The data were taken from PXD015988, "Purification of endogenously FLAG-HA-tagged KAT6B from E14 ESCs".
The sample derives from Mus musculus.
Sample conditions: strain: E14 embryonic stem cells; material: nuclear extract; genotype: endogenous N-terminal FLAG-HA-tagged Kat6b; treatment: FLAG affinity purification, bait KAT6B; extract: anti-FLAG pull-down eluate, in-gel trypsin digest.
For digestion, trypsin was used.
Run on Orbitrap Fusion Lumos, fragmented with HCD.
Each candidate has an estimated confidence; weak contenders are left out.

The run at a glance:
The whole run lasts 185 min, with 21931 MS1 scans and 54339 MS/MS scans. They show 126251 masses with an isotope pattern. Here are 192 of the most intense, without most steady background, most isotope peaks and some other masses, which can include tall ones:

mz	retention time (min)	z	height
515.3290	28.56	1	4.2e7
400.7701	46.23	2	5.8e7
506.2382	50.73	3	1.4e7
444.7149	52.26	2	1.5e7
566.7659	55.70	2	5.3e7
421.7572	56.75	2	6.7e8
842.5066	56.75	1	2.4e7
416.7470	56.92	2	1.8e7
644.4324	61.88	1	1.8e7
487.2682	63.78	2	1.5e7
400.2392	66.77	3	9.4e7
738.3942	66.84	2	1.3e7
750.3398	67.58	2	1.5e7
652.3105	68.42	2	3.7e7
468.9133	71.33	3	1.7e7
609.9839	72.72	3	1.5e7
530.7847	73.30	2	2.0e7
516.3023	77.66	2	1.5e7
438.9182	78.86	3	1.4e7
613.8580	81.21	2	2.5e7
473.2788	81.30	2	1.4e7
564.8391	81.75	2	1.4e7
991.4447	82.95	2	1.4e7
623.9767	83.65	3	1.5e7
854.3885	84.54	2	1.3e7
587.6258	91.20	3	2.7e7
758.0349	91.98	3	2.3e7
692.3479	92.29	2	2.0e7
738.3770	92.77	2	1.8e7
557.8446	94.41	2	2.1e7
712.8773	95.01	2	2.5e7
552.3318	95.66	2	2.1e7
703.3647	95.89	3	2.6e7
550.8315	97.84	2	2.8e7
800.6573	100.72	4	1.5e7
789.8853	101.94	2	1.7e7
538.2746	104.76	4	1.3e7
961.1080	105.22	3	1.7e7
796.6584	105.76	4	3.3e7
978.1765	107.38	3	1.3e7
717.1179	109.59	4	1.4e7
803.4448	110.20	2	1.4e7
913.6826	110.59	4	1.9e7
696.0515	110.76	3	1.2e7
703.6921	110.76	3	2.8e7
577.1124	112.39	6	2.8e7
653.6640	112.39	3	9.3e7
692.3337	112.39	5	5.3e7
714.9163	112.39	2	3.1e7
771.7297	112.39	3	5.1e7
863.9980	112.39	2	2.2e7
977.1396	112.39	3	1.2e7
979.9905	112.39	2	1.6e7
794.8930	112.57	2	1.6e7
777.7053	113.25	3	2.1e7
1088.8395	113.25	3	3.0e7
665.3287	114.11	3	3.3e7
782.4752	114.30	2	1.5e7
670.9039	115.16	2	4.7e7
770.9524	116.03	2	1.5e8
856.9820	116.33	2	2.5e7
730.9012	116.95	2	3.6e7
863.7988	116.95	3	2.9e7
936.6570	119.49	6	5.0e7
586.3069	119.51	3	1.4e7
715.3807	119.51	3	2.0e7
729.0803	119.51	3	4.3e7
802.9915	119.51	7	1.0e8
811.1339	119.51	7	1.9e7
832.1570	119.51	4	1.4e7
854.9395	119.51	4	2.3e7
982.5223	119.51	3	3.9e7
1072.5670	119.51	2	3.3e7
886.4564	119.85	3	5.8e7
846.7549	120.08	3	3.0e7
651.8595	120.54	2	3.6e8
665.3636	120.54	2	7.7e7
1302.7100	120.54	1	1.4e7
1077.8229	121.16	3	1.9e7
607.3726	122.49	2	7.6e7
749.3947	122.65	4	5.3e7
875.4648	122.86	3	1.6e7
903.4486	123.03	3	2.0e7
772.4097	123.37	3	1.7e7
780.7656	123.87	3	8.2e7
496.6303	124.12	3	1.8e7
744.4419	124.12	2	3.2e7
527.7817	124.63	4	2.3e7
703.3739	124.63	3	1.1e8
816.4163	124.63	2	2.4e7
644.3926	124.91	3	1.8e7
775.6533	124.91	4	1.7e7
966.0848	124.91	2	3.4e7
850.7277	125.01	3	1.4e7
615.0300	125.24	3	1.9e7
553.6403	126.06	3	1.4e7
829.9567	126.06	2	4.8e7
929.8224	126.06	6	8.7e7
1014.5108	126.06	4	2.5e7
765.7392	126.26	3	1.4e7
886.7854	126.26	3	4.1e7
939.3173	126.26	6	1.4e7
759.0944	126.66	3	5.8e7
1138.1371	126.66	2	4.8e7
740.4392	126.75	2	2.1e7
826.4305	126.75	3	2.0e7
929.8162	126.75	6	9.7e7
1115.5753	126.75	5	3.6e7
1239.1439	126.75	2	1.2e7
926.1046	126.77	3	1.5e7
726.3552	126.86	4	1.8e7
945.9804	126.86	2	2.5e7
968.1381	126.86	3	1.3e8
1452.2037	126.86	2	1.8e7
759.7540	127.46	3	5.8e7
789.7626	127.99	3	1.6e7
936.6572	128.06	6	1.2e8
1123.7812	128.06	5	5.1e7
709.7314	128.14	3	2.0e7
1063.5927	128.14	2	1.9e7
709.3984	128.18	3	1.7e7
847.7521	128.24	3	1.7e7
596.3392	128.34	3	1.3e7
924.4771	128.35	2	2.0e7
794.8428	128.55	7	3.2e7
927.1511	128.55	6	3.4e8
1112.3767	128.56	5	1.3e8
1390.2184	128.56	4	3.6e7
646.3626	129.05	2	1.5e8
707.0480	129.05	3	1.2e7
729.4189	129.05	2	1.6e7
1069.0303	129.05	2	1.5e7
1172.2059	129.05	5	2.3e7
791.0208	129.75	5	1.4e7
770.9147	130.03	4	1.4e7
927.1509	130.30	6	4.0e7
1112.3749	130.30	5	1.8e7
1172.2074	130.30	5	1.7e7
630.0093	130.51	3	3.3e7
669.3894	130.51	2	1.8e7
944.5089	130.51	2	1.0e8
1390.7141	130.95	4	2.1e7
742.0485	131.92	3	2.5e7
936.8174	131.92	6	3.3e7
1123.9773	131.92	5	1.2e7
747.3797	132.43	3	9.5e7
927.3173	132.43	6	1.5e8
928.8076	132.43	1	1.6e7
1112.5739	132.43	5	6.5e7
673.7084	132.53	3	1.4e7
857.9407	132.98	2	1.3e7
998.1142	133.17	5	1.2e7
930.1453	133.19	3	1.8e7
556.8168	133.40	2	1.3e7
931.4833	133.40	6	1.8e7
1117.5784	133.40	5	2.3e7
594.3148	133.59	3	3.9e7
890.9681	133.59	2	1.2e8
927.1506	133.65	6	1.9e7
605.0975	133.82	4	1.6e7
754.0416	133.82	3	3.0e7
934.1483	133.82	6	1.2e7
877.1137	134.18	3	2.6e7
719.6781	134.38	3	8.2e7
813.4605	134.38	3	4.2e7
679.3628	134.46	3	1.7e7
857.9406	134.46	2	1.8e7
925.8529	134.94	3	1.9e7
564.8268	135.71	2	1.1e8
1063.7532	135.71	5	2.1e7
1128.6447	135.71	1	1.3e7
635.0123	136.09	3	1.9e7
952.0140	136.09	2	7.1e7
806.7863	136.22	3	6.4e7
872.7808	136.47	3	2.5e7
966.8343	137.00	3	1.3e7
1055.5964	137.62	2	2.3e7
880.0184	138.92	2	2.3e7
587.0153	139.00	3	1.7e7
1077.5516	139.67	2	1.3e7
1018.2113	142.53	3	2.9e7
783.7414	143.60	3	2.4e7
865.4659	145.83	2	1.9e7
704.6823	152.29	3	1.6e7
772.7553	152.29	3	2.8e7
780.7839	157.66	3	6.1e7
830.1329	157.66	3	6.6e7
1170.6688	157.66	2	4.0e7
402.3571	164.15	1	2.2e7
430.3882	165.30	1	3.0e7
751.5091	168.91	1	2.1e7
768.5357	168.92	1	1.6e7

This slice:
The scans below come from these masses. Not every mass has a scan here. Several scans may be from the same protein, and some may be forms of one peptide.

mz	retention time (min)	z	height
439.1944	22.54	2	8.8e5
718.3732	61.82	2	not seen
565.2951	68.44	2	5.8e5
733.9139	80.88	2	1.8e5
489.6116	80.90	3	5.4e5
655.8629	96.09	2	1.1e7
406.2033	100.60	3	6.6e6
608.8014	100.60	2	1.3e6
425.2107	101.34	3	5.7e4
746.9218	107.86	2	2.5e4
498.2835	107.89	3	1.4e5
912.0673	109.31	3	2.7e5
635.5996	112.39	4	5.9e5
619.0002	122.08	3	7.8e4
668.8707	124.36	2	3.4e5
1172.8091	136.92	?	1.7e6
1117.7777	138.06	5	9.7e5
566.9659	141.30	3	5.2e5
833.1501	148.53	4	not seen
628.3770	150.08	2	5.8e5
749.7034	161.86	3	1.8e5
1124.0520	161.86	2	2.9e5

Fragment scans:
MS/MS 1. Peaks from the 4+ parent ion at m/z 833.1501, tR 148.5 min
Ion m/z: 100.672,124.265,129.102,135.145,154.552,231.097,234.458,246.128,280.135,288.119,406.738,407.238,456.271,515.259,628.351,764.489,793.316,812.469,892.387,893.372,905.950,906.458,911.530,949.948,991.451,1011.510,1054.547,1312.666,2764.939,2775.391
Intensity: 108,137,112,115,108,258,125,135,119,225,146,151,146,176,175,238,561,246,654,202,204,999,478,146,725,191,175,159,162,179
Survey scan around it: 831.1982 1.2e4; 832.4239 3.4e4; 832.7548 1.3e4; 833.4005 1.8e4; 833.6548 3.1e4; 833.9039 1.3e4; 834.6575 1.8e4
Top hit: C(+57.02)LQLILAVLSPVTNEDEDDNVVVTDDADEK
How sure: 0.60
Labelled peaks: 793.316 is y7+, 892.387 is y8+, 991.451 is y9+, 515.259 is b4+, 628.351 is b5+, 812.469 is b7+, 911.530 is b8+, 129.102 is y1-H2O+, 246.128 is a2+

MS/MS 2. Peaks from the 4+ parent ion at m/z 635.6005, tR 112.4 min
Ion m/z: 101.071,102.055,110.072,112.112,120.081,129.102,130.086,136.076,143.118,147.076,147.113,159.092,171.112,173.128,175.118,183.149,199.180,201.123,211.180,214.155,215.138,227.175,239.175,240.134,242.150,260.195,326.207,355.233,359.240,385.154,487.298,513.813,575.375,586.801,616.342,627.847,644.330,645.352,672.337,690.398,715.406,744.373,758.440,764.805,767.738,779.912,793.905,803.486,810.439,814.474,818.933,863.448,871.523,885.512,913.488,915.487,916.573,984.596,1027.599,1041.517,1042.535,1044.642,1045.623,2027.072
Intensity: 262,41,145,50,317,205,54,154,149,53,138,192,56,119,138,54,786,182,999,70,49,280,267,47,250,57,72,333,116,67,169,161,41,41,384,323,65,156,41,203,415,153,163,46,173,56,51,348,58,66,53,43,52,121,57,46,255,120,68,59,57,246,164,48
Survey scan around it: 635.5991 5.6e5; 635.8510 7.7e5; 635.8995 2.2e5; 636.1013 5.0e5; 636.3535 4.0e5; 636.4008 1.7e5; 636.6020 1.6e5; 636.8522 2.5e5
Top hit: (+26.02)-LVSLVDHLHLEKDEAVVEQIAR
How sure: 0.35
Labelled peaks: 175.118 is y1+, 359.240 is y3+, 487.298 is y4+, 616.342 is y5+, 715.406 is y6+, 814.474 is y7+, 885.512 is y8+, 818.933 is y14++, 767.738 is y20+++, 239.175 is b2+, 326.207 is b3+, 863.448 is b15++, 1042.535 is y18-NH3++, 112.112 is a1+, 211.180 is a2+, 101.071 is imm. Q, 102.055 is imm. E, 110.072 is imm. H

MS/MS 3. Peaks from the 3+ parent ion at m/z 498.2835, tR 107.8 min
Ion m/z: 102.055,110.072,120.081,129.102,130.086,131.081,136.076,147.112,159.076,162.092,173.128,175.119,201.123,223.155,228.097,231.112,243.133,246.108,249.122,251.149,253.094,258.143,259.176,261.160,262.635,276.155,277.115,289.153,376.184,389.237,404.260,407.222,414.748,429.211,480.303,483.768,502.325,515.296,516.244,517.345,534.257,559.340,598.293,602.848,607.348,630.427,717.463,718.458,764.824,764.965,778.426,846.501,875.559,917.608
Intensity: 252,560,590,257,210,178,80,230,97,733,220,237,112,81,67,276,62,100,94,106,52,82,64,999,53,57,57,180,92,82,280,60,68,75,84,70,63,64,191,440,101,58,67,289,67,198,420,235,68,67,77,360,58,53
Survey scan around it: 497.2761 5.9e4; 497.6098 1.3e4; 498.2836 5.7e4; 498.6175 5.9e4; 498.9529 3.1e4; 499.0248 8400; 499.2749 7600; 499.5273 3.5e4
Top hit: (+26.02)-VYSASLESLLTKR
How sure: 0.85
Labelled peaks: 175.119 is y1+, 404.260 is y3+, 517.345 is y4+, 259.176 is y4++, 630.427 is y5+, 717.463 is y6+, 846.501 is y7+, 480.303 is y8++, 559.340 is y10++, 602.848 is y11++, 289.153 is b2+, 376.184 is b3+, 534.257 is b5+, 414.748 is y7-H2O++, 515.296 is y9-NH3++, 429.211 is b4-H2O+, 516.244 is b5-H2O+, 261.160 is a2+, 131.081 is int. SA-CO, 159.076 is int. SA, 173.128 is int. SL-CO, 201.123 is int. SL, 228.097 is int. SAS-H2O, 243.133 is int. LE, 246.108 is int. SAS, 102.055 is imm. E, 136.076 is imm. Y

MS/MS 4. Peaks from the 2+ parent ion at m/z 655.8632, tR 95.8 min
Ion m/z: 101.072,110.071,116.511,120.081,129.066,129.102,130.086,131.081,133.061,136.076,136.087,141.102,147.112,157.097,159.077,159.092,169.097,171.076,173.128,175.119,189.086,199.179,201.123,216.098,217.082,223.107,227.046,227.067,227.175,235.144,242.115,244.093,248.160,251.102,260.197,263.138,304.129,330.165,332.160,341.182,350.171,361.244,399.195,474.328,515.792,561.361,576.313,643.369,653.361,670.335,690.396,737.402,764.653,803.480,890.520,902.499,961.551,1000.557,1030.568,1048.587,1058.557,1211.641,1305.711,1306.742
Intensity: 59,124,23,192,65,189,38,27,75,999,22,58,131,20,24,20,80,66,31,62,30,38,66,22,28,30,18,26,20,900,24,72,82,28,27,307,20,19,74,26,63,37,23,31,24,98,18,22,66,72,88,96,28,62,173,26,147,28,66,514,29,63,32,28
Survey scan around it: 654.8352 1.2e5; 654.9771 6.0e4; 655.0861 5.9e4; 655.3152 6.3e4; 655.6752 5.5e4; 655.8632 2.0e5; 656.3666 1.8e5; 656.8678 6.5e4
Top hit: VYSASLESLLTK
How sure: 0.99
Labelled peaks: 147.112 is y1+, 248.160 is y2+, 361.244 is y3+, 474.328 is y4+, 561.361 is y5+, 690.396 is y6+, 803.480 is y7+, 890.520 is y8+, 961.551 is y9+, 1048.587 is y10+, 1211.641 is y11+, 263.138 is b2+, 350.171 is b3+, 129.102 is y1-H2O+, 130.086 is y1-NH3+, 1030.568 is y10-H2O+, 515.792 is y10-H2O++, 332.160 is b3-H2O+, 235.144 is a2+, 131.081 is int. SA-CO, 159.077 is int. SA, 173.128 is int. SL-CO, 189.086 is int. ES-CO, 199.179 is int. LL-CO, 201.123 is int. SL, 217.082 is int. ES, 223.107 is int. YS-CO, 227.175 is int. LL, 251.102 is int. YS, 330.165 is int. SLE, 136.076 is imm. Y

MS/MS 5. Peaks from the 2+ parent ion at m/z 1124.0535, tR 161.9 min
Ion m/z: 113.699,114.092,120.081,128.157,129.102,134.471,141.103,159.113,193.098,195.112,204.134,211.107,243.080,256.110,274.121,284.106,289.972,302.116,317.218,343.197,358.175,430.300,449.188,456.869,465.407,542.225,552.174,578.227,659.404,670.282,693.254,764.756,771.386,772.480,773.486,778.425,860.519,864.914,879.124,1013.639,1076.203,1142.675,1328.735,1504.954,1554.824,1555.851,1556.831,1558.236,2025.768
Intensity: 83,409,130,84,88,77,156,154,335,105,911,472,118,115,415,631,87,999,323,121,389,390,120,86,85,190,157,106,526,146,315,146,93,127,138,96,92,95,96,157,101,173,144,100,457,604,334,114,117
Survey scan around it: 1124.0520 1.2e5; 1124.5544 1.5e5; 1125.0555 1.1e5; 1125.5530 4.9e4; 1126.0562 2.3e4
Top hit: (+42.01)-VC(+57.02)FEDPEWEQLITQLLGK
How sure: 0.85
Labelled peaks: 204.134 is y2+, 317.218 is y3+, 430.300 is y4+, 659.404 is y6+, 772.480 is y7+, 1013.639 is y9+, 1142.675 is y10+, 1328.735 is y11+, 1554.824 is y13+, 302.116 is b2+, 449.188 is b3+, 578.227 is b4+, 693.254 is b5+, 129.102 is y1-H2O+, 284.106 is b2-H2O+, 114.092 is a1+, 274.121 is a2+, 343.197 is int. ITQ, 542.225 is int. PEWE, 552.174 is int. C(+57.02)FED, 670.282 is int. PEWEQ, 120.081 is imm. F

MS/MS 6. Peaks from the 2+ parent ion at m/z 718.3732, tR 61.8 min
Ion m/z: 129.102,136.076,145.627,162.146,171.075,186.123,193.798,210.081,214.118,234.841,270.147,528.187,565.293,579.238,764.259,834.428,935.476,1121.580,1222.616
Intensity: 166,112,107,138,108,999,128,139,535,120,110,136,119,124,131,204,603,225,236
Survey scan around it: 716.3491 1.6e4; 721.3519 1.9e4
Top hit: NVTSVTSLTTQ(+0.98)QR
How sure: 0.45
Next best: NVTSVTSLTTQQ(+0.98)R (0.35)
Labelled peaks for the leading candidate: 834.428 is y7+, 935.476 is y8+, 1121.580 is y10+, 1222.616 is y11+, 214.118 is b2+, 186.123 is a2+

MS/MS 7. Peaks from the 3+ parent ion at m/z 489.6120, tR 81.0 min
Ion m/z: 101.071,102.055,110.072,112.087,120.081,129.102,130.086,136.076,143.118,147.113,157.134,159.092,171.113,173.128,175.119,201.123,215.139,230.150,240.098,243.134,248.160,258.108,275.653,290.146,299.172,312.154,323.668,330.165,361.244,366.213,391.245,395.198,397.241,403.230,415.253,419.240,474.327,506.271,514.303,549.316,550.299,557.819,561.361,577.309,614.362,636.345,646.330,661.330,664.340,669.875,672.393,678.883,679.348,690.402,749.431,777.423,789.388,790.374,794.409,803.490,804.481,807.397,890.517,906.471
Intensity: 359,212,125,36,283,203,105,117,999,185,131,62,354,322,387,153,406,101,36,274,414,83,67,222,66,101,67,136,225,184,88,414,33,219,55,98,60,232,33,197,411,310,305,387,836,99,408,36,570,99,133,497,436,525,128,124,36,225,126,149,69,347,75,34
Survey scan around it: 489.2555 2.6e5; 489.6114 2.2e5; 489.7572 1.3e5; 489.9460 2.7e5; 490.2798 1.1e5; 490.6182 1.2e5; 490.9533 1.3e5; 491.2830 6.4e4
Against scan 4, this peptide measures about 156.10 Da heavier. The peaks in common include that scan's y1+, y2+, y3+, y4+, y5+, y6+, y7+ and y8+. Moved by the same mass: scan 4's b2+ to 419.240 (b3+ here), b3+ to 506.271 (b4+ here).
Top hit: RVYSASLESLLTK
How sure: 0.99
Labelled peaks: 147.113 is y1+, 248.160 is y2+, 361.244 is y3+, 474.327 is y4+, 561.361 is y5+, 690.402 is y6+, 803.490 is y7+, 890.517 is y8+, 419.240 is b3+, 506.271 is b4+, 577.309 is b5+, 664.340 is b6+, 777.423 is b7+, 906.471 is b8+, 129.102 is y1-H2O+, 130.086 is y1-NH3+, 230.150 is y2-H2O+, 672.393 is y6-H2O+, 120.081 is b2-NH3++, 646.330 is b6-H2O+, 323.668 is b6-H2O++, 391.245 is a3+, 549.316 is a5+, 636.345 is a6+, 749.431 is a7+, 312.154 is int. SLE-H2O, 330.165 is int. SLE, 415.253 is int. SLLT, 102.055 is imm. E, 112.087 is imm. R-NH3, 136.076 is imm. Y

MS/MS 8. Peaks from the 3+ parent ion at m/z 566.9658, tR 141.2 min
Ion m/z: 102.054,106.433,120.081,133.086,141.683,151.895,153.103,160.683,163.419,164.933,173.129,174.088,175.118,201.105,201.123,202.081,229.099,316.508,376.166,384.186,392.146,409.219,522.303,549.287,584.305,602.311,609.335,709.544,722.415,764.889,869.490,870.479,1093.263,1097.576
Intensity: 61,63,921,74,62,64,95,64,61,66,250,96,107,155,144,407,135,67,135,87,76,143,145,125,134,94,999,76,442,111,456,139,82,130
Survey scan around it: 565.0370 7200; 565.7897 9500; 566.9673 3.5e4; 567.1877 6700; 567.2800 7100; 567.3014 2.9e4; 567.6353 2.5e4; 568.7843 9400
Top hit: NSSLTVPMFLSLFSR
How sure: 0.99
Labelled peaks: 175.118 is y1+, 409.219 is y3+, 522.303 is y4+, 609.335 is y5+, 722.415 is y6+, 869.490 is y7+, 1097.576 is y9+, 549.287 is y9++, 202.081 is b2+, 602.311 is b6+, 384.186 is b4-H2O+, 584.305 is b6-H2O+, 174.088 is a2+, 173.129 is int. SL-CO, 201.105 is int. PM-CO, 201.123 is int. SL, 229.099 is int. PM, 376.166 is int. PMF, 120.081 is imm. F

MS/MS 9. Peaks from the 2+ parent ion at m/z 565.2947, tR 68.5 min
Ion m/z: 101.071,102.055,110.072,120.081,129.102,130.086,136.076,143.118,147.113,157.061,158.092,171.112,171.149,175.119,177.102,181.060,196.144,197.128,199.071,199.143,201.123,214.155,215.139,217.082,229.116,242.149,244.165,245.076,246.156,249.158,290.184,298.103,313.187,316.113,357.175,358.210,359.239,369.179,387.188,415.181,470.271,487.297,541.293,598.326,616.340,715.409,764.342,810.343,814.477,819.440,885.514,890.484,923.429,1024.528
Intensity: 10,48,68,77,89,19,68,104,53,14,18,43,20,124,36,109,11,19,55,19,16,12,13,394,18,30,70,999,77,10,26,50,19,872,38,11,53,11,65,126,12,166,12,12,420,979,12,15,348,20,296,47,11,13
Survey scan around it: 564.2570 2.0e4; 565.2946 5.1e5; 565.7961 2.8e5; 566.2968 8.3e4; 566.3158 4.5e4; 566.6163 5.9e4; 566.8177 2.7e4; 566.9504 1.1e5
Top hit: DEAVVEQIAR
How sure: 0.99
Labelled peaks: 175.119 is y1+, 246.156 is y2+, 359.239 is y3+, 487.297 is y4+, 616.340 is y5+, 715.409 is y6+, 358.210 is y6++, 814.477 is y7+, 885.514 is y8+, 245.076 is b2+, 316.113 is b3+, 415.181 is b4+, 158.092 is y1-NH3+, 470.271 is y4-NH3+, 598.326 is y5-H2O+, 298.103 is b3-H2O+, 217.082 is a2+, 387.188 is a4+, 143.118 is int. AV-CO, 171.112 is int. AV, 171.149 is int. VV-CO, 199.143 is int. VV, 201.123 is int. VE-CO, 214.155 is int. QI-CO, 229.116 is int. VE, 242.149 is int. QI, 313.187 is int. QIA, 357.175 is int. VEQ, 101.071 is imm. Q, 102.055 is imm. E

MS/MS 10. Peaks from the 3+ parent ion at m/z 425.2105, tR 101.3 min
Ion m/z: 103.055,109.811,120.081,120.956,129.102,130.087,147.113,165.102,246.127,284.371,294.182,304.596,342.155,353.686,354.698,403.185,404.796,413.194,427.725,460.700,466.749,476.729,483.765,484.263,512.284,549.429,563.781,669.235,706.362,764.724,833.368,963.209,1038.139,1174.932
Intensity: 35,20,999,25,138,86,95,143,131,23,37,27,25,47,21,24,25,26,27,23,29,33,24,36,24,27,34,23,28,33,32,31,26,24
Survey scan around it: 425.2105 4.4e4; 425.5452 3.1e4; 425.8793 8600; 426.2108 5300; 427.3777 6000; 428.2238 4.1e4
Top hit: FC(+57.02)LFH(+57.02)AFFK
How sure: 0.90
Labelled peaks: 147.113 is y1+, 294.182 is y2+, 512.284 is y4+, 706.362 is y5+, 353.686 is y5++, 483.765 is y7++, 563.781 is y8++, 833.368 is b6+, 129.102 is y1-H2O+, 130.087 is y1-NH3+, 403.185 is b3-H2O+, 342.155 is int. FH(+57.02), 413.194 is int. FH(+57.02)A, 120.081 is imm. F

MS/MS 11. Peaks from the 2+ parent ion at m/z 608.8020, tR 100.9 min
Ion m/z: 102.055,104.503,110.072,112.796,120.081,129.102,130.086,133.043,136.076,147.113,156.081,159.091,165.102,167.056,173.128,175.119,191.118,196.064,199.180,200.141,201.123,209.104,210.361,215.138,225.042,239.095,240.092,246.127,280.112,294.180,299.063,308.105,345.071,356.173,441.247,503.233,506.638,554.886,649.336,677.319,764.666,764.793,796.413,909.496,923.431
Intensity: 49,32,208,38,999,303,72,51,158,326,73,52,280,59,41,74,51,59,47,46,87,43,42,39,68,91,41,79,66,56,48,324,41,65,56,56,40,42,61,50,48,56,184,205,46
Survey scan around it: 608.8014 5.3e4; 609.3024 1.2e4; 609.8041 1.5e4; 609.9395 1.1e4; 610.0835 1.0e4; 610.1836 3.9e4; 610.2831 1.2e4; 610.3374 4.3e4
Top hit: FC(+57.02)LFHAFFK
How sure: 0.99
Labelled peaks: 147.113 is y1+, 294.180 is y2+, 441.247 is y3+, 796.413 is y6+, 909.496 is y7+, 308.105 is b2+, 923.431 is b7+, 129.102 is y1-H2O+, 130.086 is y1-NH3+, 280.112 is a2+, 209.104 is int. HA, 356.173 is int. FHA, 110.072 is imm. H, 120.081 is imm. F, 133.043 is imm. C(cam)

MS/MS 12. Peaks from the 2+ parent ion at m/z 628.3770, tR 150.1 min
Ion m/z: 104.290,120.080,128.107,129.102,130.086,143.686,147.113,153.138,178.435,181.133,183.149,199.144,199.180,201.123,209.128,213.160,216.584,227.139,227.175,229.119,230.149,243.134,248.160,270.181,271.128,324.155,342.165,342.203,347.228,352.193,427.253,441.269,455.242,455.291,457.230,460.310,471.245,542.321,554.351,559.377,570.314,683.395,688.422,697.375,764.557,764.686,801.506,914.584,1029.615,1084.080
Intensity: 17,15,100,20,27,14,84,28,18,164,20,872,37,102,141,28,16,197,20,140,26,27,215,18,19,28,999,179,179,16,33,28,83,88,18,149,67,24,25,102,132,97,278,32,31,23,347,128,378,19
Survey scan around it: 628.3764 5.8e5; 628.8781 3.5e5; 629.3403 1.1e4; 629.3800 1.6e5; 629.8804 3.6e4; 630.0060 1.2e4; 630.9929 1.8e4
Top hit: (+42.01)-ALDLIEVLVTK
How sure: 0.80
Labelled peaks: 147.113 is y1+, 248.160 is y2+, 347.228 is y3+, 460.310 is y4+, 559.377 is y5+, 688.422 is y6+, 801.506 is y7+, 914.584 is y8+, 1029.615 is y9+, 227.139 is b2+, 342.165 is b3+, 697.375 is b6+, 129.102 is y1-H2O+, 130.086 is y1-NH3+, 230.149 is y2-H2O+, 209.128 is b2-H2O+, 324.155 is b3-H2O+, 199.144 is a2+, 199.180 is int. LI-CO, 201.123 is int. VT, 213.160 is int. VL, 227.175 is int. LI, 229.119 is int. LD, 243.134 is int. IE, 342.203 is int. LDL, 441.269 is int. EVLV, 471.245 is int. DLIE

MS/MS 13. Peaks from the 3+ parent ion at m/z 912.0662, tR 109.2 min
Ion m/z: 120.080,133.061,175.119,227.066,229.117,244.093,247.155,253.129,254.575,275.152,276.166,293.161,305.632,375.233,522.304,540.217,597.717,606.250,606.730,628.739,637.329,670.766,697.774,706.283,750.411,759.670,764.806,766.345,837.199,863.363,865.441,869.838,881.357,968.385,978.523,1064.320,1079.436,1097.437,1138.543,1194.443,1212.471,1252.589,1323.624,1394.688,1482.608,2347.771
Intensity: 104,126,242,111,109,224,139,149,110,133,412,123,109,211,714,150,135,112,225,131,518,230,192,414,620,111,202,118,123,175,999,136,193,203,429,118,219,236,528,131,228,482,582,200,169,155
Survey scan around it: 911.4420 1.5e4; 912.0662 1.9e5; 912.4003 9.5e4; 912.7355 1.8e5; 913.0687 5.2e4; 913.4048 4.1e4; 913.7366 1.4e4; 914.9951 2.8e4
Top hit: (+42.01)-LHGADTEDSEDQAANC(+57.02)LDLDFVTR
How sure: 0.65
Labelled peaks: 175.119 is y1+, 276.166 is y2+, 375.233 is y3+, 522.304 is y4+, 637.329 is y5+, 750.411 is y6+, 865.441 is y7+, 978.523 is y8+, 1138.543 is y9+, 1252.589 is y10+, 1323.624 is y11+, 1394.688 is y12+, 293.161 is b2+, 766.345 is b7+, 881.357 is b8+, 968.385 is b9+, 1097.437 is b10+, 1212.471 is b11+, 606.730 is b11++, 670.766 is b12++, 706.283 is b13++, 1482.608 is b14+, 275.152 is b2-H2O+, 863.363 is b8-H2O+, 1079.436 is b10-H2O+, 540.217 is b10-H2O++, 1194.443 is b11-H2O+, 697.774 is b13-NH3++, 869.838 is b16-H2O++, 229.117 is int. LD, 244.093 is int. DQ, 120.080 is imm. F

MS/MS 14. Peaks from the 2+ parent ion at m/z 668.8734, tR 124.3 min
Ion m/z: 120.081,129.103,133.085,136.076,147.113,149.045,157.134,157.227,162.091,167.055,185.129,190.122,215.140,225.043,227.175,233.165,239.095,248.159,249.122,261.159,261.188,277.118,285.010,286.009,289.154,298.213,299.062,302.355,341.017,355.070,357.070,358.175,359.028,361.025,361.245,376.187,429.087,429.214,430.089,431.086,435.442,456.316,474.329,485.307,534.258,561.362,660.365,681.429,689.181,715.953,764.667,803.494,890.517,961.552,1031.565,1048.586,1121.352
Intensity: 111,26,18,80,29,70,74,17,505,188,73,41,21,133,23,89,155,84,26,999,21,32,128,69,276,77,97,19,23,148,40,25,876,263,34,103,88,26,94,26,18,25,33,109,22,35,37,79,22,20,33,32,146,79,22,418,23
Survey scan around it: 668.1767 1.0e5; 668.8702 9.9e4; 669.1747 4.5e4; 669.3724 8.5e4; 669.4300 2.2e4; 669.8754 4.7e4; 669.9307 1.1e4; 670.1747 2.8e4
Relative to scan 4, the neutral mass is about 26.02 Da heavier. Shared peaks include that scan's y2+, y3+, y4+, y5+, y7+, y8+, y9+ and y10+. Shifted by that mass: that scan's b2+ to 289.154, b3+ to 376.187.
Top hit: (+26.02)-VYSASLESLLTK
How sure: 0.80
Labelled peaks: 147.113 is y1+, 248.159 is y2+, 361.245 is y3+, 474.329 is y4+, 561.362 is y5+, 803.494 is y7+, 890.517 is y8+, 961.552 is y9+, 1048.586 is y10+, 289.154 is b2+, 376.187 is b3+, 534.258 is b5+, 129.103 is y1-H2O+, 456.316 is y4-H2O+, 1031.565 is y10-NH3+, 358.175 is b3-H2O+, 429.214 is b4-H2O+, 261.159 is a2+, 660.365 is prec-NH3++, 136.076 is imm. Y

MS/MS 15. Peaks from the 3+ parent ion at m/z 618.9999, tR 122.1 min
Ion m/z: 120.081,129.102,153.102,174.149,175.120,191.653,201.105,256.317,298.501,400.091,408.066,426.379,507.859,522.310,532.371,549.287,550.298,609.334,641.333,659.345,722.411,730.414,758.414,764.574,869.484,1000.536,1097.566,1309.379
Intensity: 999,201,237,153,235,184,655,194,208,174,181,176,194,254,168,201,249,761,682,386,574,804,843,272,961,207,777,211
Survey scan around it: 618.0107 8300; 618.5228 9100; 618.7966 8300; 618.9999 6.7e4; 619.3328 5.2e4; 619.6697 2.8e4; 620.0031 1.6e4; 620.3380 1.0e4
Compared with scan 8, this peptide measures about 156.10 Da heavier. Recurring here: scan 8's y1+, y4+, y5+, y6+, y7+, y9+ and y9++. Moved by the same mass: scan 8's b6+ to 758.414 (b7+ here).
Top hit: RNSSLTVPMFLSLFSR
How sure: 0.99
Labelled peaks: 175.120 is y1+, 522.310 is y4+, 609.334 is y5+, 722.411 is y6+, 869.484 is y7+, 1000.536 is y8+, 1097.566 is y9+, 549.287 is y9++, 659.345 is b6+, 758.414 is b7+, 641.333 is b6-H2O+, 730.414 is a7+, 120.081 is imm. F

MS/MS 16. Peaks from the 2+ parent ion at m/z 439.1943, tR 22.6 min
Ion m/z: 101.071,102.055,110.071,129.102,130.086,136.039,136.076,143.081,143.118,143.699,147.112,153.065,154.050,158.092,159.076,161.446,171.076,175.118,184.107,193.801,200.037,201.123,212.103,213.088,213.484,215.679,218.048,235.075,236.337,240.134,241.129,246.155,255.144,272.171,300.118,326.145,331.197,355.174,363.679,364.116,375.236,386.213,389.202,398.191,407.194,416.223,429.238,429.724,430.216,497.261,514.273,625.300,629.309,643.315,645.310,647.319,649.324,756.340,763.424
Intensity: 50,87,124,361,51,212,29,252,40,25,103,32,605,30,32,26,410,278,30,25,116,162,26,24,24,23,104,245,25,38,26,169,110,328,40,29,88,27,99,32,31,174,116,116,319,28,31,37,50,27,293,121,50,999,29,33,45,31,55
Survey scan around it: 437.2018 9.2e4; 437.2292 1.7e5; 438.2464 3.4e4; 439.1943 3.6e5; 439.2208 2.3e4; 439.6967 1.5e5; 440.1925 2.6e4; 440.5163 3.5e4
Top hit: SM(+15.99)EQNPR
How sure: 0.99
Labelled peaks: 175.118 is y1+, 272.171 is y2+, 386.213 is y3+, 514.273 is y4+, 643.315 is y5+, 235.075 is b2+, 364.116 is b3+, 158.092 is y1-NH3+, 255.144 is y2-NH3+, 625.300 is y5-H2O+, 171.076 is b2-CH4SO+, 300.118 is b3-CH4SO+, 407.194 is prec-CH4SO++, 101.071 is imm. Q, 102.055 is imm. E

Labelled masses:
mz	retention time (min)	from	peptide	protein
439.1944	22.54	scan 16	SM(+15.99)EQNPR	Mybbp1a
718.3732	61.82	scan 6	NVTSVTSLTTQ(+0.98)QR (site uncertain)	Mybbp1a
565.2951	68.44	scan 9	DEAVVEQIAR	Mybbp1a
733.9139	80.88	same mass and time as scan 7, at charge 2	RVYSASLESLLTK	Mybbp1a
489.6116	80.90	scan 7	RVYSASLESLLTK	Mybbp1a
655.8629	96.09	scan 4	VYSASLESLLTK	Mybbp1a
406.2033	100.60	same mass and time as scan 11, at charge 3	FC(+57.02)LFHAFFK	Mybbp1a
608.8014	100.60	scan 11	FC(+57.02)LFHAFFK	Mybbp1a
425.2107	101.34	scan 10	FC(+57.02)LFH(+57.02)AFFK	Mybbp1a
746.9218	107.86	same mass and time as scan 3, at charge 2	(+26.02)-VYSASLESLLTKR	Mybbp1a
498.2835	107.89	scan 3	(+26.02)-VYSASLESLLTKR	Mybbp1a
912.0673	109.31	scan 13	(+42.01)-LHGADTEDSEDQAANC(+57.02)LDLDFVTR (uncertain)	Mybbp1a, if the peptide is right
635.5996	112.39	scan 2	(+26.02)-LVSLVDHLHLEKDEAVVEQIAR (only a guess)	Mybbp1a, if the peptide is right
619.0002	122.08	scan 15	RNSSLTVPMFLSLFSR	Mybbp1a
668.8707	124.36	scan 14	(+26.02)-VYSASLESLLTK (uncertain)	Mybbp1a, if the peptide is right
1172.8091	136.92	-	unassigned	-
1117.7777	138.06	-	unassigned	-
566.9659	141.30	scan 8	NSSLTVPMFLSLFSR	Mybbp1a
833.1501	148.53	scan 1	C(+57.02)LQLILAVLSPVTNEDEDDNVVVTDDADEK (uncertain)	Mybbp1a, if the peptide is right
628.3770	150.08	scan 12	(+42.01)-ALDLIEVLVTK (uncertain)	Mybbp1a, if the peptide is right
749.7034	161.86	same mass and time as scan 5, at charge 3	(+42.01)-VC(+57.02)FEDPEWEQLITQLLGK	Mybbp1a
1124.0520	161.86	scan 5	(+42.01)-VC(+57.02)FEDPEWEQLITQLLGK	Mybbp1a

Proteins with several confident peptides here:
- Scans 3, 4, 5, 6, 7, 8, 9, 10, 11, 15 and 16: 10 peptides of Myb-binding protein 1A (Mybbp1a, Q7TPV4). These scans cover residues 466-484, 556-568, 625-631, 971-999 and 1042-1059 of its 1344 residues. Scans 1, 2, 12, 13 and 14 may belong here too.